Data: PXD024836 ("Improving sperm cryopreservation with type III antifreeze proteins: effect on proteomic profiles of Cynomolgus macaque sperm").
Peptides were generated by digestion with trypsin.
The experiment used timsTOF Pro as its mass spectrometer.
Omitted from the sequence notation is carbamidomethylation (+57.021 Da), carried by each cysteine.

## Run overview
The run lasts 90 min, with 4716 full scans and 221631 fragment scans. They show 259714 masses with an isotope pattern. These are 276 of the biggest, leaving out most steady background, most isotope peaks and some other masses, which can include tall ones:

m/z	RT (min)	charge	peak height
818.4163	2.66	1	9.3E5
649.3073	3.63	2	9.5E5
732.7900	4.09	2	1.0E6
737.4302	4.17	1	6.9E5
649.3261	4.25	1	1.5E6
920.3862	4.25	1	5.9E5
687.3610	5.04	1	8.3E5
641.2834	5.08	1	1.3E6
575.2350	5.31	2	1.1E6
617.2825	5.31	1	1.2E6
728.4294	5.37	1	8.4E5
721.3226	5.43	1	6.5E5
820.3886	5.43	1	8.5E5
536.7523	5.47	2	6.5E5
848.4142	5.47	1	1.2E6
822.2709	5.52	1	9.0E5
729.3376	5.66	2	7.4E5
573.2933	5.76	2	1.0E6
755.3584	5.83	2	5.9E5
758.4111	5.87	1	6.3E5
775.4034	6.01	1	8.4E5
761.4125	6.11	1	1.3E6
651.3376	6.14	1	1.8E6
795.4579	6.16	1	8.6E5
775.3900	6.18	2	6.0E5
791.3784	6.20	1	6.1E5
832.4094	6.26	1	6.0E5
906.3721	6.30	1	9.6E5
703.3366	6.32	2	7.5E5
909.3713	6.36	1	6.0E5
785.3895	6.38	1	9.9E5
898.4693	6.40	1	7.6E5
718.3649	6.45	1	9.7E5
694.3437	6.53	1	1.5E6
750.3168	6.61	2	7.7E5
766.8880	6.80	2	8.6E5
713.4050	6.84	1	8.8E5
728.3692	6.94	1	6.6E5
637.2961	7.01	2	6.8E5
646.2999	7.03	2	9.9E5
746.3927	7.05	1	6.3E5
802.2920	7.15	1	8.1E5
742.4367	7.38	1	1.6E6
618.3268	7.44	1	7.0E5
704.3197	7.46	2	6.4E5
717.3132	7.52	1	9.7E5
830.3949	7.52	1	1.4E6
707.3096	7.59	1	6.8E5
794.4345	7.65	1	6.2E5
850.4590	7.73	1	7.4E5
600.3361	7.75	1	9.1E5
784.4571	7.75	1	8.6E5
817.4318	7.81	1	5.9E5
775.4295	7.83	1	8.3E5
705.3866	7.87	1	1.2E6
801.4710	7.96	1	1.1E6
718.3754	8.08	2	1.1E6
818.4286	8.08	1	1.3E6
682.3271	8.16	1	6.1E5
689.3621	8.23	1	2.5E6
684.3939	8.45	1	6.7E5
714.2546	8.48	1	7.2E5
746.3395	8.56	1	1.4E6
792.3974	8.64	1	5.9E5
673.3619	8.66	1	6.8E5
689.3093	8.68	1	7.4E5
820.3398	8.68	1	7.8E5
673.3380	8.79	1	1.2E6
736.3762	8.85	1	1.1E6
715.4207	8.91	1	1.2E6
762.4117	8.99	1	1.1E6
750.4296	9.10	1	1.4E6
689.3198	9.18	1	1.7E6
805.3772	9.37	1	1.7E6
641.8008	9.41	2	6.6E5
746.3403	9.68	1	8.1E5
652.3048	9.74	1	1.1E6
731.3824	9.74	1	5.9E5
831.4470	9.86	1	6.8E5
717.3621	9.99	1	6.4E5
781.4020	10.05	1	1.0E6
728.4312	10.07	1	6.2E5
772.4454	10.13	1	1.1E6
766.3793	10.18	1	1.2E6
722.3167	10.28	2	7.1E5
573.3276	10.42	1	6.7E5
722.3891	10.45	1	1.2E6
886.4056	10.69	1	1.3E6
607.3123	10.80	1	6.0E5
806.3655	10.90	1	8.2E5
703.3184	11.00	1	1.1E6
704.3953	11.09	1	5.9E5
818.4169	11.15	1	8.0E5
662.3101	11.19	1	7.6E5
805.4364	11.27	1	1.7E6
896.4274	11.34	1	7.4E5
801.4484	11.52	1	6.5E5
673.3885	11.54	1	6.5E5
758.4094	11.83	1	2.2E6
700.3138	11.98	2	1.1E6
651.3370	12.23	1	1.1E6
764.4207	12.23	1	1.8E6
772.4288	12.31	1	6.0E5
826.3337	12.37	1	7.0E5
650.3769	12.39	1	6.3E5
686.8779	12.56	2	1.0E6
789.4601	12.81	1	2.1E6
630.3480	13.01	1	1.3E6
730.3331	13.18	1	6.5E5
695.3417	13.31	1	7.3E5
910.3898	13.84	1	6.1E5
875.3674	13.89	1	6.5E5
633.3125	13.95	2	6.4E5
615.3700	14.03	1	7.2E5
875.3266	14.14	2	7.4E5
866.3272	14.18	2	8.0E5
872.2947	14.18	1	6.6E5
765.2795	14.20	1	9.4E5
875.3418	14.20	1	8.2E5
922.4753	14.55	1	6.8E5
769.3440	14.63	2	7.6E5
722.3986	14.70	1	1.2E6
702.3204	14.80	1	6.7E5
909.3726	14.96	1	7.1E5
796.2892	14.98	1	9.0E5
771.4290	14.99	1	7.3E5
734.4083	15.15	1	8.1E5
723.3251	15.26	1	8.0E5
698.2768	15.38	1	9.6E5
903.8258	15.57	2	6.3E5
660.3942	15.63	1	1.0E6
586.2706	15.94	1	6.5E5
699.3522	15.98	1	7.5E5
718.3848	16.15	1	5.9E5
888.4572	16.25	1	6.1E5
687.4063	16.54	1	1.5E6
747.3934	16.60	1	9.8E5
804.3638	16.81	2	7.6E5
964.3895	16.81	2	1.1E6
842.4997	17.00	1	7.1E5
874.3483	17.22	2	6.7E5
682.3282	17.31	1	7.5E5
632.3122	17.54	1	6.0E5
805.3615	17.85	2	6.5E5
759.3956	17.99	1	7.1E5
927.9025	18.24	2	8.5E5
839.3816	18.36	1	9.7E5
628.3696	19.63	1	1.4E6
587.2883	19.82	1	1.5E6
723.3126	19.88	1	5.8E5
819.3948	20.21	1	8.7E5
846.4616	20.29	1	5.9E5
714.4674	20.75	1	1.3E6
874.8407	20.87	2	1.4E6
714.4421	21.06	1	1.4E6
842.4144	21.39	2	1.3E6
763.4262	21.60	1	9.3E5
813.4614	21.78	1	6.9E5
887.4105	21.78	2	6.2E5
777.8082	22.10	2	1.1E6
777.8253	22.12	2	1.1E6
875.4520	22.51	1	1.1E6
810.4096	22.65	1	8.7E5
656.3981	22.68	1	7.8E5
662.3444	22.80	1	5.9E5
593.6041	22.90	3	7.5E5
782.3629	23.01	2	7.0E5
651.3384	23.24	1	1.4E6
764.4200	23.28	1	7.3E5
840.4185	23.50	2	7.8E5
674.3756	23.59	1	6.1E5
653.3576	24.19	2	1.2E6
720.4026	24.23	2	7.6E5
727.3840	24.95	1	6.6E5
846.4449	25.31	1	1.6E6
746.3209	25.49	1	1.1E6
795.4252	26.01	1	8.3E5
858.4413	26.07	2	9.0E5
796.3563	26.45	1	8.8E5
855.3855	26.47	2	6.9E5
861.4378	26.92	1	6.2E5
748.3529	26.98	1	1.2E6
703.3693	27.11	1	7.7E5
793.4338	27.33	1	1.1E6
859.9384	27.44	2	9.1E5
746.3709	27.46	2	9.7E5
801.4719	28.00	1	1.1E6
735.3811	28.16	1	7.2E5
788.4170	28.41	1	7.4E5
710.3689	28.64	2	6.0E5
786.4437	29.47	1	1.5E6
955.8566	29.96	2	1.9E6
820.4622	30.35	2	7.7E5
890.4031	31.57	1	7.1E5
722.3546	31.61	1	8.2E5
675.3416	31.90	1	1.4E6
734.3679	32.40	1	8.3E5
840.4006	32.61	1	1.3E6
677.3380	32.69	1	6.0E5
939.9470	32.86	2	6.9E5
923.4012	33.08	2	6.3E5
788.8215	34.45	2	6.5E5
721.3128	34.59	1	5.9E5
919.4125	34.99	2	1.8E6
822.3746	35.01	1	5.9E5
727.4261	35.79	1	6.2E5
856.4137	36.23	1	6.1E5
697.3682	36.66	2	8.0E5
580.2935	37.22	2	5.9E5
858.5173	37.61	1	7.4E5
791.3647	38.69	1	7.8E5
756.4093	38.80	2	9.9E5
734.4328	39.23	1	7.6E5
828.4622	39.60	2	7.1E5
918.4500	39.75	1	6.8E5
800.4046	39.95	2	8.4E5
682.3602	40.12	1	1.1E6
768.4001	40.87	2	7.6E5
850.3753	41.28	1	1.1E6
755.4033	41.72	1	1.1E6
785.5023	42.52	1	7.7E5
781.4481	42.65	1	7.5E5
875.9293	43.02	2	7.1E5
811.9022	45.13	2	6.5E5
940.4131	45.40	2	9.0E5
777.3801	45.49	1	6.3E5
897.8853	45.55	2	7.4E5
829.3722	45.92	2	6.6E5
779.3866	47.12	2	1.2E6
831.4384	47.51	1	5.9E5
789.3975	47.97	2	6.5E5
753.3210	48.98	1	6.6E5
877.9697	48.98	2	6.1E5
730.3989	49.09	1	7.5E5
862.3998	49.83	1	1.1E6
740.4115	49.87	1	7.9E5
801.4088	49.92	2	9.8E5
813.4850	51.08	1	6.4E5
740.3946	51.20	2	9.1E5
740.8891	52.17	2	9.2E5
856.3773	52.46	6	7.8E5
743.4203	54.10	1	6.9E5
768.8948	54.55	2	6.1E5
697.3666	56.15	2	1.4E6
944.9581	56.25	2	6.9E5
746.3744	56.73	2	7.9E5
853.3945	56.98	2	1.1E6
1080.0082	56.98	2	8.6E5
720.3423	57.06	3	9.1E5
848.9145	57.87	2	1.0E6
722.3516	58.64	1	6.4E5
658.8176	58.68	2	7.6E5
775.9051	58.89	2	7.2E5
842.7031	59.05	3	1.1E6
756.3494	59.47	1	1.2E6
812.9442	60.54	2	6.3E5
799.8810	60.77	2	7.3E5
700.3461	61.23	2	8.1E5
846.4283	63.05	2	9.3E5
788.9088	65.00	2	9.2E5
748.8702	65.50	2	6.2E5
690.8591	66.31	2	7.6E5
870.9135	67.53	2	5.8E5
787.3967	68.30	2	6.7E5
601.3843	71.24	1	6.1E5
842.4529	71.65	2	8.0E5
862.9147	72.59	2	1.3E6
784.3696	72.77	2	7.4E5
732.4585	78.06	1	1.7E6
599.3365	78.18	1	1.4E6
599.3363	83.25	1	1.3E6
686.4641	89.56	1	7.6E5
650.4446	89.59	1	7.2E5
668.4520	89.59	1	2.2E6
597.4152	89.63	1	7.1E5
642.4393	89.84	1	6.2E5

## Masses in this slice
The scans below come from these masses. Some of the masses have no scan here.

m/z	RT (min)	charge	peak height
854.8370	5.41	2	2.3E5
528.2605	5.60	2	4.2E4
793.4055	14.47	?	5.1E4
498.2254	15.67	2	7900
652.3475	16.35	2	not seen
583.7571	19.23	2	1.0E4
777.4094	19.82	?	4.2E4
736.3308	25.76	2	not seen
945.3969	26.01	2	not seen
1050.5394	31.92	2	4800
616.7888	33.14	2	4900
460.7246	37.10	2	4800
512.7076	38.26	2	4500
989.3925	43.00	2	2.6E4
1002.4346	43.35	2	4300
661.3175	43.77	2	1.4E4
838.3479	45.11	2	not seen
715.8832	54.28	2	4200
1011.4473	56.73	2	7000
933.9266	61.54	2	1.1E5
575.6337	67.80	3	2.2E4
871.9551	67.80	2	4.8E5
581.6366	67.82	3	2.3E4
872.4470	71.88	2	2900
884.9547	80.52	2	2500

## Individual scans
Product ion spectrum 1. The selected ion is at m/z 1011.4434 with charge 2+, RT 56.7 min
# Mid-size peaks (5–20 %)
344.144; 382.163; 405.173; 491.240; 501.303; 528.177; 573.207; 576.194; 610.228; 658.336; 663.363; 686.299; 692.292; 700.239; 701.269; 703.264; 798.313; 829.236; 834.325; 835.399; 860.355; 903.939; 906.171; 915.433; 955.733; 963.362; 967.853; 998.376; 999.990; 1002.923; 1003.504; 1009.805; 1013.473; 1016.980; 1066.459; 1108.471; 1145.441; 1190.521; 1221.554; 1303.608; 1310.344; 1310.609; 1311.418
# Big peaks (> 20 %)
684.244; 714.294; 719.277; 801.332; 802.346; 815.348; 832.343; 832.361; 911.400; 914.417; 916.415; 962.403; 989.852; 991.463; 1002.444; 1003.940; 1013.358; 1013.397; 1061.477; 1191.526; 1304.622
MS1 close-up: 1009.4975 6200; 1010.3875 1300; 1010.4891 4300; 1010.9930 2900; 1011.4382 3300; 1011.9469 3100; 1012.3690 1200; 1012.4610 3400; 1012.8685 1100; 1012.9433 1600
Peak identities: 573.207 (b6-17) | 701.269 (b7-18) | 714.294 (y6) | 719.277 (b7) | 801.332 (y7) | 815.348 (b8-17) | 832.361 (b8) | 914.417 (y8) | 1002.444 (prec-18^2) | 1002.923 (prec-17^2) | 1061.477 (y9) | 1108.471 (b10) | 1190.521 (y10) | 1221.554 (b11) | 1303.608 (y11)
Top hit: TTNTDGEIEFISSMEGYK - very likely

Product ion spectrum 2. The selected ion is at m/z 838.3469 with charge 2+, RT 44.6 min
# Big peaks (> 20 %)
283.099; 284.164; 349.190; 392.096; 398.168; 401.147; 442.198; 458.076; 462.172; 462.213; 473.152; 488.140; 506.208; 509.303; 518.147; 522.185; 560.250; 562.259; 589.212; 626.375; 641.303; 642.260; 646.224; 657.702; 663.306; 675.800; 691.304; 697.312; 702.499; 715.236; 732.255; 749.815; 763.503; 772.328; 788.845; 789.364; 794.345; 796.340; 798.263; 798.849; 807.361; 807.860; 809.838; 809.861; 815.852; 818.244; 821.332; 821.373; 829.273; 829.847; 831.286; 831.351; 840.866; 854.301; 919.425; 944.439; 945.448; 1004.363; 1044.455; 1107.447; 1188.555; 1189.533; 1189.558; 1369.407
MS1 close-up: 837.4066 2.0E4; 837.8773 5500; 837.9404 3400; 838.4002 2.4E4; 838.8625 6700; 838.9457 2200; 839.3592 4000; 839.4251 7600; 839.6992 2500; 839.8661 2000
Peak identities: 284.164 (y2) | 488.140 (b4) | 562.259 (y4) | 691.304 (y5) | 732.255 (b6) | 829.847 (prec-17^2) | 944.439 (y8) | 1188.555 (y10)
Top hit: PDDCPFGPVEDYHK - toss-up

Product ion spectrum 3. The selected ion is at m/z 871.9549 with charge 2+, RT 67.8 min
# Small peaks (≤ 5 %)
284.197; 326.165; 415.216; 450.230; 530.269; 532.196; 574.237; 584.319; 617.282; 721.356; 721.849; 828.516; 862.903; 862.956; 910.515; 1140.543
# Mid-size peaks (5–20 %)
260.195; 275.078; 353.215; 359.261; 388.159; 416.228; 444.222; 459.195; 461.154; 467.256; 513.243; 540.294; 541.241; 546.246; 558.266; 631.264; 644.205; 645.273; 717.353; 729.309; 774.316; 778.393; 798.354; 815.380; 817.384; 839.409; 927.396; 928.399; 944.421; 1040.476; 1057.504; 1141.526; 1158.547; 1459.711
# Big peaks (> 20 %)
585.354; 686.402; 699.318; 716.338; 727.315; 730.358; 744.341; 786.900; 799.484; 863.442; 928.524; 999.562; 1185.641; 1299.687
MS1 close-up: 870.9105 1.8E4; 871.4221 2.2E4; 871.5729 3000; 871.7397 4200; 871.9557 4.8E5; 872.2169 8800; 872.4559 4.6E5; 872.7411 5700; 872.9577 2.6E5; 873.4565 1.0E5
Peak identities: 260.195 (y2) | 275.078 (internal CN) | 284.197 (b3) | 326.165 (internal PEV) | 359.261 (y3) | 388.159 (internal LCN) | 415.216 (internal AELT) | 416.228 (a4) | 444.222 (b4) | 459.195 (internal ALCN) | 461.154 (internal CNW) | 530.269 (a5) | 532.196 (internal CNWA) | 541.241 (b5-17) | 558.266 (b5) | 574.237 (internal LCNW) | 584.319 (y10-18^2) | 585.354 (y5) | 686.402 (y6) | 721.356 (y12-18^2) | 721.849 (y12-17^2) | 727.315 (b6-17) | 730.358 (y12^2) | 744.341 (b6) | 778.393 (y13-17^2) | 786.900 (y13^2) | 798.354 (b7-17) | 799.484 (y7) | 815.380 (b7) | 863.442 (prec-17^2) | 910.515 (y8-18) | 927.396 (b8-17) | 928.399 (b8-17 isotope) | 928.524 (y8) | 944.421 (b8) | 999.562 (y9) | 1040.476 (b9-17) | 1057.504 (b9) | 1140.543 (b10-18) | 1141.526 (b10-17) | 1158.547 (b10) | 1185.641 (y10) | 1299.687 (y11) | 1459.711 (y12)
Top hit: VALCNWAELTPEVLK - near certain

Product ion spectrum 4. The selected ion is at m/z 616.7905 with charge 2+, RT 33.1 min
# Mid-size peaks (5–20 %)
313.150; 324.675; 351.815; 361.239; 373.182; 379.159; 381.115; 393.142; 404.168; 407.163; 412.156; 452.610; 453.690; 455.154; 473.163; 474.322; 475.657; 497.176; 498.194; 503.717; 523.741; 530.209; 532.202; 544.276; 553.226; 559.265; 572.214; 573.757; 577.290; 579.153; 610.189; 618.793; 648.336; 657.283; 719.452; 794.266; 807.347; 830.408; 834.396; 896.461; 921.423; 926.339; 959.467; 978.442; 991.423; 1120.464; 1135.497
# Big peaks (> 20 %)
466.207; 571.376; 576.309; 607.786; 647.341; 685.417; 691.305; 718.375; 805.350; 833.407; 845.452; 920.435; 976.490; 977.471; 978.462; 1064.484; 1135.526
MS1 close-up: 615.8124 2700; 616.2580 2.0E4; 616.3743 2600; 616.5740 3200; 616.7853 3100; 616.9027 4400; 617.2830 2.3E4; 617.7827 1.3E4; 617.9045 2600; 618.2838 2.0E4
Peak identities: 313.150 (b4) | 373.182 (y3-17) | 523.741 (y11-18^2) | 559.265 (y12-18^2) | 576.309 (y5) | 607.786 (prec-18^2) | 647.341 (y6) | 657.283 (b8) | 718.375 (y7) | 833.407 (y8) | 920.435 (y9) | 959.467 (y10-18) | 977.471 (y10) | 1064.484 (y11) | 1135.526 (y12)
Top hit: PASGSDAASVQSR - near certain

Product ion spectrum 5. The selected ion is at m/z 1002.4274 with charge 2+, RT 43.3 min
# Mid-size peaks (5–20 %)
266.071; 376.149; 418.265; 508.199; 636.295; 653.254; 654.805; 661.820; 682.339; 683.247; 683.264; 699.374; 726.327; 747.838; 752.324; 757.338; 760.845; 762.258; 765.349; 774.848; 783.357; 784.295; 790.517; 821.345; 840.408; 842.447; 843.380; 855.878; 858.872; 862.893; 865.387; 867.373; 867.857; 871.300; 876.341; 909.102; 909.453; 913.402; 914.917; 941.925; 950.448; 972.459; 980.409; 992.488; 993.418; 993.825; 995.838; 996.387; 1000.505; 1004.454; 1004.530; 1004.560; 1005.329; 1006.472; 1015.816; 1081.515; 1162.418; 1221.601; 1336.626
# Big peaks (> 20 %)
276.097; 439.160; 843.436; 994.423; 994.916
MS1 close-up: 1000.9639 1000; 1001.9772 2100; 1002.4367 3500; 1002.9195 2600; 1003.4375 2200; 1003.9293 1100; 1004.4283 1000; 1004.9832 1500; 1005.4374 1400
Peak identities: 276.097 (y2) | 439.160 (y3) | 508.199 (internal YTEN) | 661.820 (b11^2) | 726.327 (b12^2) | 774.848 (b13-17^2) | 783.357 (b13^2) | 842.447 (b7) | 855.878 (b14-18^2) | 913.402 (b15^2) | 993.418 (prec-18^2) | 1162.418 (y9) | 1221.601 (b10)
Top hit: TEKPCLLSEYTENYPC - long shot

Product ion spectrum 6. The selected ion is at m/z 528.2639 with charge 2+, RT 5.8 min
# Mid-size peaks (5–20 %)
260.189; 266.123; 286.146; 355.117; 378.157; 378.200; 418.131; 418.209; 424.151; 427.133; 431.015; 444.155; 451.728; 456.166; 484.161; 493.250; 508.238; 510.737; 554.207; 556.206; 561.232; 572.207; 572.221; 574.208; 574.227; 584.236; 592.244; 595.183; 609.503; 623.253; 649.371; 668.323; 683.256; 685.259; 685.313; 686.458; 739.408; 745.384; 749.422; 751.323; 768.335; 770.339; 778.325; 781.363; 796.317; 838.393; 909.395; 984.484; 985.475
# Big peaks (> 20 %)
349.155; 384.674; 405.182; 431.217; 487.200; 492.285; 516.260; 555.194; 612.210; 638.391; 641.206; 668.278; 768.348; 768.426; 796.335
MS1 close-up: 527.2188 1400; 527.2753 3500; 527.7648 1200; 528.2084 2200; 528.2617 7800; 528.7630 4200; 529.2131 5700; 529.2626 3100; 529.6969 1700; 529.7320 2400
Peak identities: 418.131 (b4) | 427.133 (internal CEH) | 484.161 (internal GCEH) | 555.194 (b5) | 638.391 (y5) | 683.256 (b6) | 749.422 (y6-18) | 768.335 (a7) | 778.325 (b7-18) | 796.335 (b7) | 984.484 (y8)
Top hit: AGCEHQLLK - very likely

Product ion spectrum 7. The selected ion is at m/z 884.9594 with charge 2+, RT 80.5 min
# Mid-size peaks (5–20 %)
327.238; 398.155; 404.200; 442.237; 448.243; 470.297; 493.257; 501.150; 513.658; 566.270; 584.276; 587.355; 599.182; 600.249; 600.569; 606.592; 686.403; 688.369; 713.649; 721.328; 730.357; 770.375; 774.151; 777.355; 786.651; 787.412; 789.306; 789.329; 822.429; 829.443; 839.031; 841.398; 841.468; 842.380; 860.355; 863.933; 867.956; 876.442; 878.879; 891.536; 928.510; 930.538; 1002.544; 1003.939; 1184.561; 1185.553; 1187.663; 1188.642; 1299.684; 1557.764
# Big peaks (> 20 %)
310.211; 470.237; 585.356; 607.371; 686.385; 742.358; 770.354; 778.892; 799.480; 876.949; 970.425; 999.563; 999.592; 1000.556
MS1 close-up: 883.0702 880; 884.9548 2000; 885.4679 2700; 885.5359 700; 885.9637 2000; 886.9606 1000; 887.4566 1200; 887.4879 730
Against scan 3, the neutral mass is about 26.01 Da heavier. Recurring here: scan 3's y5, y6, y7, y8, y9, y11 and y12^2. Shifted by that mass: that scan's b3 to 310.211, b4 to 470.237, b5 to 584.276, b7 to 841.398, b8 to 970.425.
Peak identities: 310.211 (b3) | 470.237 (b4) | 470.297 (y4-18) | 566.270 (b5-18) | 584.276 (b5) | 585.356 (y5) | 686.403 (y6) | 730.357 (y12^2) | 770.375 (b6) | 799.480 (y7) | 822.429 (y14^2) | 841.398 (b7) | 876.442 (prec-17^2) | 928.510 (y8) | 970.425 (b8) | 999.563 (y9) | 1184.561 (b10) | 1299.684 (y11)
Top hit: (+26.02)-VALCNWAELTPEVLK - very likely

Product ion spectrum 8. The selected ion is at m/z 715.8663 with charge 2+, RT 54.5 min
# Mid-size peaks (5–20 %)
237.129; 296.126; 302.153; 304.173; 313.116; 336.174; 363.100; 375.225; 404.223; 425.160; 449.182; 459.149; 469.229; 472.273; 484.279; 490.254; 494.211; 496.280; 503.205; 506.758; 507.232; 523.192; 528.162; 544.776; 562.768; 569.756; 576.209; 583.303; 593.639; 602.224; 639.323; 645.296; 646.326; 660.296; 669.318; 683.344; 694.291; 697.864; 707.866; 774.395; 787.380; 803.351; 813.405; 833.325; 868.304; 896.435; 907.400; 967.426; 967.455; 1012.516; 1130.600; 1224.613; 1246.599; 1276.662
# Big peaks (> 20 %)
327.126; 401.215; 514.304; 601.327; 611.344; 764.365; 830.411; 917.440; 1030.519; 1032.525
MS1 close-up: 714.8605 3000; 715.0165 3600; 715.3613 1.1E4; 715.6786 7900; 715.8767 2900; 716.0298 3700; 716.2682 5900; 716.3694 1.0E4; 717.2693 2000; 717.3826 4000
Peak identities: 302.153 (b3) | 401.215 (b4) | 496.280 (b5-18) | 506.758 (y9-18^2) | 514.304 (b5) | 601.327 (b6) | 660.296 (y5) | 830.411 (y7) | 917.440 (y8) | 1012.516 (y9-18) | 1030.519 (y9) | 1276.662 (y11)
Top hit: PGFVLSGLECVPR - very likely

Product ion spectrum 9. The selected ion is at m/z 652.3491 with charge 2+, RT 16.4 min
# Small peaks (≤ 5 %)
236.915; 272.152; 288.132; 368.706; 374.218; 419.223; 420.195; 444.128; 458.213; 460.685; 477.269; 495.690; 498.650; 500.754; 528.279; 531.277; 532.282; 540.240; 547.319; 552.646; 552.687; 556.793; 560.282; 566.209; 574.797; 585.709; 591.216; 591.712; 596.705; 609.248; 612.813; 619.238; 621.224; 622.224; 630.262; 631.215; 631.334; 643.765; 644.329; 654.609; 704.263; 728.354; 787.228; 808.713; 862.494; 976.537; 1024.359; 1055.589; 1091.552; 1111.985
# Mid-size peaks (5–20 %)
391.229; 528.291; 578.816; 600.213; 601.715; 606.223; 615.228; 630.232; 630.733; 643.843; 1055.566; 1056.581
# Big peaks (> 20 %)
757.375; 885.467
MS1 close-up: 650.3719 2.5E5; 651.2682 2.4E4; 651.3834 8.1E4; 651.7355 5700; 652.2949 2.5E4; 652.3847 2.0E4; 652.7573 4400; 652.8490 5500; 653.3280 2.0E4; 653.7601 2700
Peak identities: 288.132 (b3-18) | 391.229 (a4) | 419.223 (b4) | 528.291 (y9^2) | 531.277 (y4) | 547.319 (b5) | 578.816 (y10^2) | 643.843 (prec-17^2) | 757.375 (y6) | 885.467 (y7) | 1055.589 (y9)
Top hit: FTGLKPEQVER - toss-up

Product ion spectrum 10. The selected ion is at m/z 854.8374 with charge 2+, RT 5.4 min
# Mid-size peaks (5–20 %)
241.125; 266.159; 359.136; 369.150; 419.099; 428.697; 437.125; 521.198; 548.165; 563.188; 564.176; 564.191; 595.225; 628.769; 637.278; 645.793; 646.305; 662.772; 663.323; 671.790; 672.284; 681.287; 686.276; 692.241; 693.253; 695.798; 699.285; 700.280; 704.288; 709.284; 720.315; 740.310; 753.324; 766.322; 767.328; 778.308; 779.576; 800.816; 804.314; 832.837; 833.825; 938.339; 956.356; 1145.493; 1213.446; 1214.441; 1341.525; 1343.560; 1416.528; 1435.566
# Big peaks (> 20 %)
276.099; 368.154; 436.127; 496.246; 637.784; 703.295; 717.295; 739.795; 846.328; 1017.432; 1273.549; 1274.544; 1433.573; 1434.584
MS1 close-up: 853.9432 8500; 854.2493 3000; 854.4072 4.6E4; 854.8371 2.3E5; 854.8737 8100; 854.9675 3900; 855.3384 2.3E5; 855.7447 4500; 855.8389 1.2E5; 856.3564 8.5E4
Peak identities: 266.159 (internal HK) | 276.099 (y2) | 359.136 (internal PCT) | 368.154 (b3) | 436.127 (y3) | 496.246 (b4) | 564.191 (y4) | 628.769 (b10-17^2) | 637.278 (b10^2) | 692.241 (y5) | 717.295 (b11^2) | 739.795 (y11^2) | 753.324 (b6) | 778.308 (internal PCTYQQ) | 804.314 (y12^2) | 846.328 (prec-17^2) | 938.339 (y7-18) | 956.356 (y7) | 1017.432 (b8) | 1145.493 (b9) | 1213.446 (y9) | 1214.441 (y9 isotope) | 1273.549 (b10) | 1274.544 (b10 isotope) | 1341.525 (y10) | 1433.573 (b11) | 1434.584 (b11 isotope)
Top hit: TEHKPCTYQQCPC - near certain

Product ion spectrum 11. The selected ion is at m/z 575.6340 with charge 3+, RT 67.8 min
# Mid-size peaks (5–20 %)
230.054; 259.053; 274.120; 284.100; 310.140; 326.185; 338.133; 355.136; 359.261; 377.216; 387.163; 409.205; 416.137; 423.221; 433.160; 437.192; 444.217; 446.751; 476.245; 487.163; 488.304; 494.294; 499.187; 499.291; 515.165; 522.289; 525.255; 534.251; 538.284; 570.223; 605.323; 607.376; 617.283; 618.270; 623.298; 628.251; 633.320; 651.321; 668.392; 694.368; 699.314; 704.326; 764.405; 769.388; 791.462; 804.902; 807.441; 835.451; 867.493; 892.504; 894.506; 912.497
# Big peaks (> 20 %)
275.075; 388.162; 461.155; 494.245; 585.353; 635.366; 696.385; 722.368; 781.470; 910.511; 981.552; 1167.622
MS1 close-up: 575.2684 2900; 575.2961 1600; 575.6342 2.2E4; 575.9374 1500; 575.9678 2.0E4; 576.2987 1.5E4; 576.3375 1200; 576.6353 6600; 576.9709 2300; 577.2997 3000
Compared with scan 3, the neutral mass is about 18.02 Da lighter. Recurring here: scan 3's b4, y3 and y5. Shifted by that mass: that scan's y6 to 668.392, y7 to 781.470, y8 to 910.511, y9 to 981.552, y10 to 1167.622.
Peak identities: 326.185 (y6-17^2) | 359.261 (y3) | 387.163 (internal WAE) | 388.162 (internal LCN) | 409.205 (internal T(-18.01)PEV) | 423.221 (internal ELT(-18.01)P) | 444.217 (b4) | 446.751 (y8-18^2) | 461.155 (internal CNW) | 488.304 (y4) | 585.353 (y5) | 668.392 (y6) | 769.388 (y13-17^2) | 781.470 (y7) | 804.902 (y14-17^2) | 892.504 (y8-18) | 910.511 (y8) | 981.552 (y9) | 1167.622 (y10)
Top hit: VALCNWAELT(-18.01)PEVLK - very likely

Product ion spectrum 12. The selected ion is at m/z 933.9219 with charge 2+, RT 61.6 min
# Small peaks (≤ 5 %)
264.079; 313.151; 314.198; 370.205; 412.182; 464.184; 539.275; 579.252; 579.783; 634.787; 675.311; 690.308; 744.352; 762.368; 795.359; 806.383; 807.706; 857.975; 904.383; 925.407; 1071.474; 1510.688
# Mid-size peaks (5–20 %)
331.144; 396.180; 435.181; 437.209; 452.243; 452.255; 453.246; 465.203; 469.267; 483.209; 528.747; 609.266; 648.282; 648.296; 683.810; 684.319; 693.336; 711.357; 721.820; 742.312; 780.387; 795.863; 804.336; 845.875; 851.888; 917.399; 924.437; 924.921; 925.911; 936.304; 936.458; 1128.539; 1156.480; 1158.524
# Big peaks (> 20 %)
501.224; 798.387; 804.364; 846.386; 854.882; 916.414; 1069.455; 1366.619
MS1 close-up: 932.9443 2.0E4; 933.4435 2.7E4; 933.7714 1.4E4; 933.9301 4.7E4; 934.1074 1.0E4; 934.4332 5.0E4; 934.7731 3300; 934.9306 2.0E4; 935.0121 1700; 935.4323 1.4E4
Peak identities: 313.151 (y2) | 396.180 (b5-18) | 452.243 (internal PGSPL) | 483.209 (b6-18) | 501.224 (b6) | 539.275 (internal PGSPLS) | 579.252 (y4) | 683.810 (y11^2) | 693.336 (b8-18) | 711.357 (b8) | 742.312 (y5) | 780.387 (b9-18) | 795.359 (y14-18^2) | 798.387 (b9) | 804.364 (y14^2) | 845.875 (y15-18^2) | 854.882 (y15^2) | 924.921 (prec-18^2) | 925.407 (prec-17^2) | 1069.455 (y8) | 1156.480 (y9) | 1366.619 (y11) | 1510.688 (y13)
Top hit: ASTPGSPLSPTEYEHFF - near certain

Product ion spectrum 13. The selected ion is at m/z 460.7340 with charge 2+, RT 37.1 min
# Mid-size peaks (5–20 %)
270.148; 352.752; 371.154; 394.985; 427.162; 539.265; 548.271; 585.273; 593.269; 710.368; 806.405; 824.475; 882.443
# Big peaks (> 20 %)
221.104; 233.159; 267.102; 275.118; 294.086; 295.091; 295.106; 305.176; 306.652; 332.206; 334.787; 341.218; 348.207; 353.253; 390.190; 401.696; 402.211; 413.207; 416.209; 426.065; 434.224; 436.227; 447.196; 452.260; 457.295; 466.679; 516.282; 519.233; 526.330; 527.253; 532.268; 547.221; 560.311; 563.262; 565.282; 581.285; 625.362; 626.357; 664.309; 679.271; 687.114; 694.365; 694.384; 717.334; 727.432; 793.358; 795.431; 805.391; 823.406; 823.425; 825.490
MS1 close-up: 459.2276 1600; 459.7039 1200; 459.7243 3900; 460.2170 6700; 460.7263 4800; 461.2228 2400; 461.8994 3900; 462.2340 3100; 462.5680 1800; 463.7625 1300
Peak identities: 416.209 (y4-18) | 434.224 (y4) | 581.285 (y5) | 694.384 (y6) | 717.334 (b6) | 806.405 (y7-17) | 823.425 (y7)
Top hit: PELFETGK - likely

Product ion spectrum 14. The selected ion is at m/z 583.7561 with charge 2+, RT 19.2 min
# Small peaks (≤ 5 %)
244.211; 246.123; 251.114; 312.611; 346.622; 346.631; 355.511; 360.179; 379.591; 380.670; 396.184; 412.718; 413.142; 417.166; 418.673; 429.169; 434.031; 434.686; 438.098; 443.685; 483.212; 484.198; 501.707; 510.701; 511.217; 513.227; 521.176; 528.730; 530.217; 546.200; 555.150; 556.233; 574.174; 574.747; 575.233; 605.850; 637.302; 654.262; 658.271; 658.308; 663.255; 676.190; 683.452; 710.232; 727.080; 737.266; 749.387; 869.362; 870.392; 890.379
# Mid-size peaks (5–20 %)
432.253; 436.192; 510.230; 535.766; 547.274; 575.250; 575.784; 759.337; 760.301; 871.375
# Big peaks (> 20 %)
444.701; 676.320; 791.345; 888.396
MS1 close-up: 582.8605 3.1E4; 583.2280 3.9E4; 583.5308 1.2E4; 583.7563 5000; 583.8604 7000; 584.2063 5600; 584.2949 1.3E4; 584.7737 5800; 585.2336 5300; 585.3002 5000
Peak identities: 432.253 (y3) | 436.192 (y7-17^2) | 444.701 (y7^2) | 510.701 (b8^2) | 530.217 (internal EDER) | 547.274 (y4) | 574.747 (prec-18^2) | 575.250 (prec-18^2 isotope) | 658.308 (y5-18) | 676.320 (y5) | 791.345 (y6) | 870.392 (y7-18) | 871.375 (y7-17) | 888.396 (y7)
Top hit: FMPDEDERK - near certain

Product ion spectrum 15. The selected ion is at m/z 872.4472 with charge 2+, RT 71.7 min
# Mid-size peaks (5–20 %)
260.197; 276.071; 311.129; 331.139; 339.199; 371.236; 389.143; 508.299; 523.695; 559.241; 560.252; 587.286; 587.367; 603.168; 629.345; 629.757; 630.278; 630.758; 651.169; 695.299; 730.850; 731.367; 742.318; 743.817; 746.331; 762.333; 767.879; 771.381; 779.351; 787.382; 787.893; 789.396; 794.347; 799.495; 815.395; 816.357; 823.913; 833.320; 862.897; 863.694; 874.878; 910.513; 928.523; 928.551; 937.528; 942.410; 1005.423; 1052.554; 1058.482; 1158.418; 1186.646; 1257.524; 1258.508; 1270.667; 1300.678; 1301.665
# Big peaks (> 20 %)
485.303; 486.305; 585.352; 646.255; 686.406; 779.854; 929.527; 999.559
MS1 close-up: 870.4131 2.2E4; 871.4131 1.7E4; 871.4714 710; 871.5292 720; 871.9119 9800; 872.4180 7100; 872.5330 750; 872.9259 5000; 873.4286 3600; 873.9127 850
Relative to scan 3, the neutral mass is about 0.98 Da heavier. Shared peaks include that scan's y2, y5, y6, y7, y8 and y9. Shifted by that mass, divided by the ion's charge: that scan's b5 to 559.241, b7 to 816.357, b9 to 1058.482, y11 to 1300.678, y12^2 to 730.850.
Peak identities: 260.197 (y2) | 389.143 (internal LCN(+0.98)) | 559.241 (b5) | 585.352 (y5) | 686.406 (y6) | 730.850 (y12^2) | 787.382 (y13^2) | 799.495 (y7) | 816.357 (b7) | 910.513 (y8-18) | 928.523 (y8) | 999.559 (y9) | 1058.482 (b9) | 1300.678 (y11)
Top hit: VALCN(+0.98)WAELTPEVLK - near certain

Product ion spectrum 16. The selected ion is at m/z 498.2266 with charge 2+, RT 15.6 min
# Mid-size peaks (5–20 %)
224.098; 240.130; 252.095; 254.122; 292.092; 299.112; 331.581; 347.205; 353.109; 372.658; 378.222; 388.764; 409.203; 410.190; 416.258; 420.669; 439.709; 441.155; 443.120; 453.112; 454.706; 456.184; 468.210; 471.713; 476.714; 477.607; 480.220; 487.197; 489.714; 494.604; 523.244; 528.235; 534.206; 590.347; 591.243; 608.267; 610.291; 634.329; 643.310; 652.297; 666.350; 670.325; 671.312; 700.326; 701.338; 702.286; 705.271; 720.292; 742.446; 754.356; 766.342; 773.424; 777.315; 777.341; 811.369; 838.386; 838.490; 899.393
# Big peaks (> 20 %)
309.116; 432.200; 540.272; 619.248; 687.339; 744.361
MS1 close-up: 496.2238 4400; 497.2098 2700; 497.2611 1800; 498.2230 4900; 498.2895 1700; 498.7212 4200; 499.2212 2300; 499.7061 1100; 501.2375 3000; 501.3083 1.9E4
Peak identities: 224.098 (a3) | 252.095 (b3) | 309.116 (b4) | 456.184 (b5) | 489.714 (prec-17^2) | 523.244 (y4-17) | 540.272 (y4) | 619.248 (b6) | 687.339 (y5) | 702.286 (b7-18) | 720.292 (b7) | 744.361 (y6)
Top hit: D(-18.01)GPGFYTTR - very likely

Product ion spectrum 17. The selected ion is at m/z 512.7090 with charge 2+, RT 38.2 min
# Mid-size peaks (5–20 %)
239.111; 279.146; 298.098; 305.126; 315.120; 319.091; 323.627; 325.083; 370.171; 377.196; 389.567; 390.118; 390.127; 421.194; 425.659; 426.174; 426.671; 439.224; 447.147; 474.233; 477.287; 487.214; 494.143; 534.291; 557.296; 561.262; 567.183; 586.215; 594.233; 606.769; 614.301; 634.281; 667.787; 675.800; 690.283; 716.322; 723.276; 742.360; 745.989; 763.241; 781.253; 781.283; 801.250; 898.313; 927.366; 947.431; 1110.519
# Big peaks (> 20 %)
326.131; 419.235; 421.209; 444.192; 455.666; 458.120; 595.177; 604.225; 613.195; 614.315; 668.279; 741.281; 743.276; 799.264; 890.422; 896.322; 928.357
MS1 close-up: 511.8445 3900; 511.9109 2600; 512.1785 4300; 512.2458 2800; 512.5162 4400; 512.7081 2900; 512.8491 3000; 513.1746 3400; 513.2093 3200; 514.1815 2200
Peak identities: 421.194 (b3) | 604.225 (y4) | 741.281 (y5) | 927.366 (y6)
Top hit: PWHCHCK - very likely

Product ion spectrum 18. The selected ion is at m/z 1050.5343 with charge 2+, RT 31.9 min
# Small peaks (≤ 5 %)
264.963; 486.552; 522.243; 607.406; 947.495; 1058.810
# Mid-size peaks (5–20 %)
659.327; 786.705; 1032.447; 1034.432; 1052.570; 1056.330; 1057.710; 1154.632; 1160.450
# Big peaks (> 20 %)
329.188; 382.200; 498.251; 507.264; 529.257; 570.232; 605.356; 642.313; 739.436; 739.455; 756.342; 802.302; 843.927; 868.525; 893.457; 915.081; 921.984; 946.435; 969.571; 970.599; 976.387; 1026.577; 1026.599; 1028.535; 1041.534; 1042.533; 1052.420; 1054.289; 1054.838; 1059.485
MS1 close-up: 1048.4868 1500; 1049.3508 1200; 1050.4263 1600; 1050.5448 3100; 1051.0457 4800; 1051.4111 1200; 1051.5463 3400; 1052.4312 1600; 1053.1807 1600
Peak identities: 329.188 (y3) | 529.257 (b6) | 739.455 (y7) | 756.342 (b9-18) | 843.927 (y17^2) | 893.457 (y18^2) | 921.984 (y19^2) | 946.435 (b11) | 1041.534 (prec-18^2) | 1154.632 (y11)
Top hit: GSLGVDSASATEGTKPSLLPGR - toss-up

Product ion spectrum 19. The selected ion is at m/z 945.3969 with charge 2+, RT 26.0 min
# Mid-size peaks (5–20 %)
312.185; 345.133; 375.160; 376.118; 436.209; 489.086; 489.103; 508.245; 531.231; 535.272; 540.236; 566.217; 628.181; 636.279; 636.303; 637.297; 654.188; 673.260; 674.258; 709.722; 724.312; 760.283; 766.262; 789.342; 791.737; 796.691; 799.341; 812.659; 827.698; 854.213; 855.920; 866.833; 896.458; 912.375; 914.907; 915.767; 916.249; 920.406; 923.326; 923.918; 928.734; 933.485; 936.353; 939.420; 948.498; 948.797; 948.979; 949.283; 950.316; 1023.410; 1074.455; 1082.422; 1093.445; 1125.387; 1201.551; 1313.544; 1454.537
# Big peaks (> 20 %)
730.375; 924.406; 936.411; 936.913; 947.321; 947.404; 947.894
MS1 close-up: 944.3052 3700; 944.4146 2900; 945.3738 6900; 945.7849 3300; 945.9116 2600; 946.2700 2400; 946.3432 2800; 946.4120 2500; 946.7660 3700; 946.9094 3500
Peak identities: 436.209 (y4) | 531.231 (b6) | 636.303 (y6) | 673.260 (b7-18) | 760.283 (b8-18) | 936.411 (prec-18^2) | 936.913 (prec-17^2)
Top hit: GSGELSCSAEIYEASSSR - toss-up

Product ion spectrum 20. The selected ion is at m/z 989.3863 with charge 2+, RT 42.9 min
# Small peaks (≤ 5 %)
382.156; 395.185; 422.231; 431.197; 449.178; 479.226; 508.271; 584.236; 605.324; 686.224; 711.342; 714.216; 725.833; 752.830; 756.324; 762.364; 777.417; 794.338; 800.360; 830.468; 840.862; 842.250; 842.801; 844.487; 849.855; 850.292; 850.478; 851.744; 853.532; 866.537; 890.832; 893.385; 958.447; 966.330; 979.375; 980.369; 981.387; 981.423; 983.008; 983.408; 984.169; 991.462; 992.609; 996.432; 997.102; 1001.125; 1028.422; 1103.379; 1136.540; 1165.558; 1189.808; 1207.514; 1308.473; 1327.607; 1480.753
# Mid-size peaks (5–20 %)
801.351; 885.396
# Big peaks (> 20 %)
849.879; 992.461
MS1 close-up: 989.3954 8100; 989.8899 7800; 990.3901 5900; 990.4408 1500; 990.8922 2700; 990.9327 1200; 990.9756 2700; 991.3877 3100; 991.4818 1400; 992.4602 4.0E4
Peak identities: no ion series assigned
Top hit: unassigned

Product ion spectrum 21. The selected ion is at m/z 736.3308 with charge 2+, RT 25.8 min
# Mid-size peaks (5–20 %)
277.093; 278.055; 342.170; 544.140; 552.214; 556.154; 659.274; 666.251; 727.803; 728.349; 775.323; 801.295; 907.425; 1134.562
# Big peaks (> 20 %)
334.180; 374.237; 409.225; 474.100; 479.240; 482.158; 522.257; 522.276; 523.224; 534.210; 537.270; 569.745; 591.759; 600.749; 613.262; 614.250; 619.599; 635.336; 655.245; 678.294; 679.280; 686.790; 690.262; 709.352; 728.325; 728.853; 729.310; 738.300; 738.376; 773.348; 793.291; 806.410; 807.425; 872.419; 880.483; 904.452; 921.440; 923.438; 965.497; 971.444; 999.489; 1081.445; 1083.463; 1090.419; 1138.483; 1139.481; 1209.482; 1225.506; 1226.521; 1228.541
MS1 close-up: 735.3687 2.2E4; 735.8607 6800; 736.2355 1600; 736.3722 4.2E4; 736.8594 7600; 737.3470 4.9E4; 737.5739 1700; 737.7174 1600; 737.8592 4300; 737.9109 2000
Peak identities: 334.180 (b3) | 522.276 (y4) | 569.745 (y10^2) | 613.262 (y11^2) | 635.336 (y5) | 666.251 (b6) | 678.294 (y12-17^2) | 686.790 (y12^2) | 727.803 (prec-17^2) | 806.410 (y7) | 921.440 (y8) | 1081.445 (y9) | 1138.483 (y10) | 1225.506 (y11) | 1226.521 (y11 isotope)
Top hit: VFSGCDGNLNNFK - near certain

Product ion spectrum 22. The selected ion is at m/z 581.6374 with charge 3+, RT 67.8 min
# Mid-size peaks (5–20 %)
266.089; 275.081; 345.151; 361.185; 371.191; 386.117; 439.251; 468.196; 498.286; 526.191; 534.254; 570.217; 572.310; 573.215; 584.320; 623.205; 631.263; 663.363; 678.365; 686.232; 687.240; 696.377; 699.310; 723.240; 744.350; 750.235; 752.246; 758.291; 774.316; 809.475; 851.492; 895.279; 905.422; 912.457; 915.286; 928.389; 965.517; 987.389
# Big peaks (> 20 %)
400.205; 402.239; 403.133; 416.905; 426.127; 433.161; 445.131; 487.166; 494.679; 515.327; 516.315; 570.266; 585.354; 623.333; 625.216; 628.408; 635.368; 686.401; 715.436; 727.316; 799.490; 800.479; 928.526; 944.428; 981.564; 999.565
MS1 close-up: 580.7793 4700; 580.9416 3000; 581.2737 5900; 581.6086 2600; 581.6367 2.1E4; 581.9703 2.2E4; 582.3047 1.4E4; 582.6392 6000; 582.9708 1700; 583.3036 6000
The same neutral mass as scan 3, at another charge and at about the same time. Recurring here: scan 3's b6, b8, y5, y6, y7, y8 and y9.
Peak identities: 439.251 (internal PEVL) | 584.320 (y10-18^2) | 585.354 (y5) | 686.401 (y6) | 727.316 (b6-17) | 744.350 (b6) | 799.490 (y7) | 928.526 (y8) | 944.428 (b8) | 981.564 (y9-18) | 999.565 (y9)
Top hit: VALCNWAELTPEVLK - very likely
Probable second peptide in the scan: M(+15.99)PCTEDYLSLILNR/3 at m/z 580.94, with 515.327 (y4) | 628.408 (y5) | 715.436 (y6) | 750.235 (b6)

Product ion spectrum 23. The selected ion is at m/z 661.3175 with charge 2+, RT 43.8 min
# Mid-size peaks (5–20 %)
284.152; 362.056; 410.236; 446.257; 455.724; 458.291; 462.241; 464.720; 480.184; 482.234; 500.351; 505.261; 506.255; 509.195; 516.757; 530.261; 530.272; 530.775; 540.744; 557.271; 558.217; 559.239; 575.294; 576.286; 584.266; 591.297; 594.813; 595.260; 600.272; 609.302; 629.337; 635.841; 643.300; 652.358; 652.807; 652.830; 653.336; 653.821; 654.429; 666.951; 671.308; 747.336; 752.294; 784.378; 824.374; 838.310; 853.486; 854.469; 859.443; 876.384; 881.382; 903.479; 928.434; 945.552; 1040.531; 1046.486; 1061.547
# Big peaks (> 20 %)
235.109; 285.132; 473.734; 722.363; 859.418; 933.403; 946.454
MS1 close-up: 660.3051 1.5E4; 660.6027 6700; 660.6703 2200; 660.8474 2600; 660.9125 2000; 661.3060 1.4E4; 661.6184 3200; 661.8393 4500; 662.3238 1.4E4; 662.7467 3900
Peak identities: 235.109 (a2) | 446.257 (y4) | 464.720 (y8-18^2) | 473.734 (y8^2) | 530.272 (y9^2) | 575.294 (y5) | 600.272 (b5) | 652.807 (prec-17^2) | 722.363 (y6) | 747.336 (b6) | 859.418 (y7) | 876.384 (b7) | 928.434 (y8-18) | 933.403 (b8) | 946.454 (y8) | 1046.486 (b9)
Top hit: DFISHFEGLEK - near certain

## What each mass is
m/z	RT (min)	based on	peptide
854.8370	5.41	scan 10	TEHKPCTYQQCPC
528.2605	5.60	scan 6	AGCEHQLLK
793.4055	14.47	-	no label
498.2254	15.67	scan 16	D(-18.01)GPGFYTTR
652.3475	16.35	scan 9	FTGLKPEQVER (uncertain)
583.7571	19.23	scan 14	FMPDEDERK
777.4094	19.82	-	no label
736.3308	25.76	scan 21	VFSGCDGNLNNFK
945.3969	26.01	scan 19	GSGELSCSAEIYEASSSR (uncertain)
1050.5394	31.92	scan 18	GSLGVDSASATEGTKPSLLPGR (uncertain)
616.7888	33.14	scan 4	PASGSDAASVQSR
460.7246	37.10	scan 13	PELFETGK (uncertain)
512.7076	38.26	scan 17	PWHCHCK
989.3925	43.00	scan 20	no label
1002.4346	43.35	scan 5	TEKPCLLSEYTENYPC (only a guess)
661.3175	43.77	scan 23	DFISHFEGLEK
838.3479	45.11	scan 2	PDDCPFGPVEDYHK (uncertain)
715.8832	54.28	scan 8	PGFVLSGLECVPR
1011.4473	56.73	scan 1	TTNTDGEIEFISSMEGYK
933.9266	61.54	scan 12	ASTPGSPLSPTEYEHFF
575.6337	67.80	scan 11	VALCNWAELT(-18.01)PEVLK
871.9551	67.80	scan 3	VALCNWAELTPEVLK
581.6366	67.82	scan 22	VALCNWAELTPEVLK
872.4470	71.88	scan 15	VALCN(+0.98)WAELTPEVLK
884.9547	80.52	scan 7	(+26.02)-VALCNWAELTPEVLK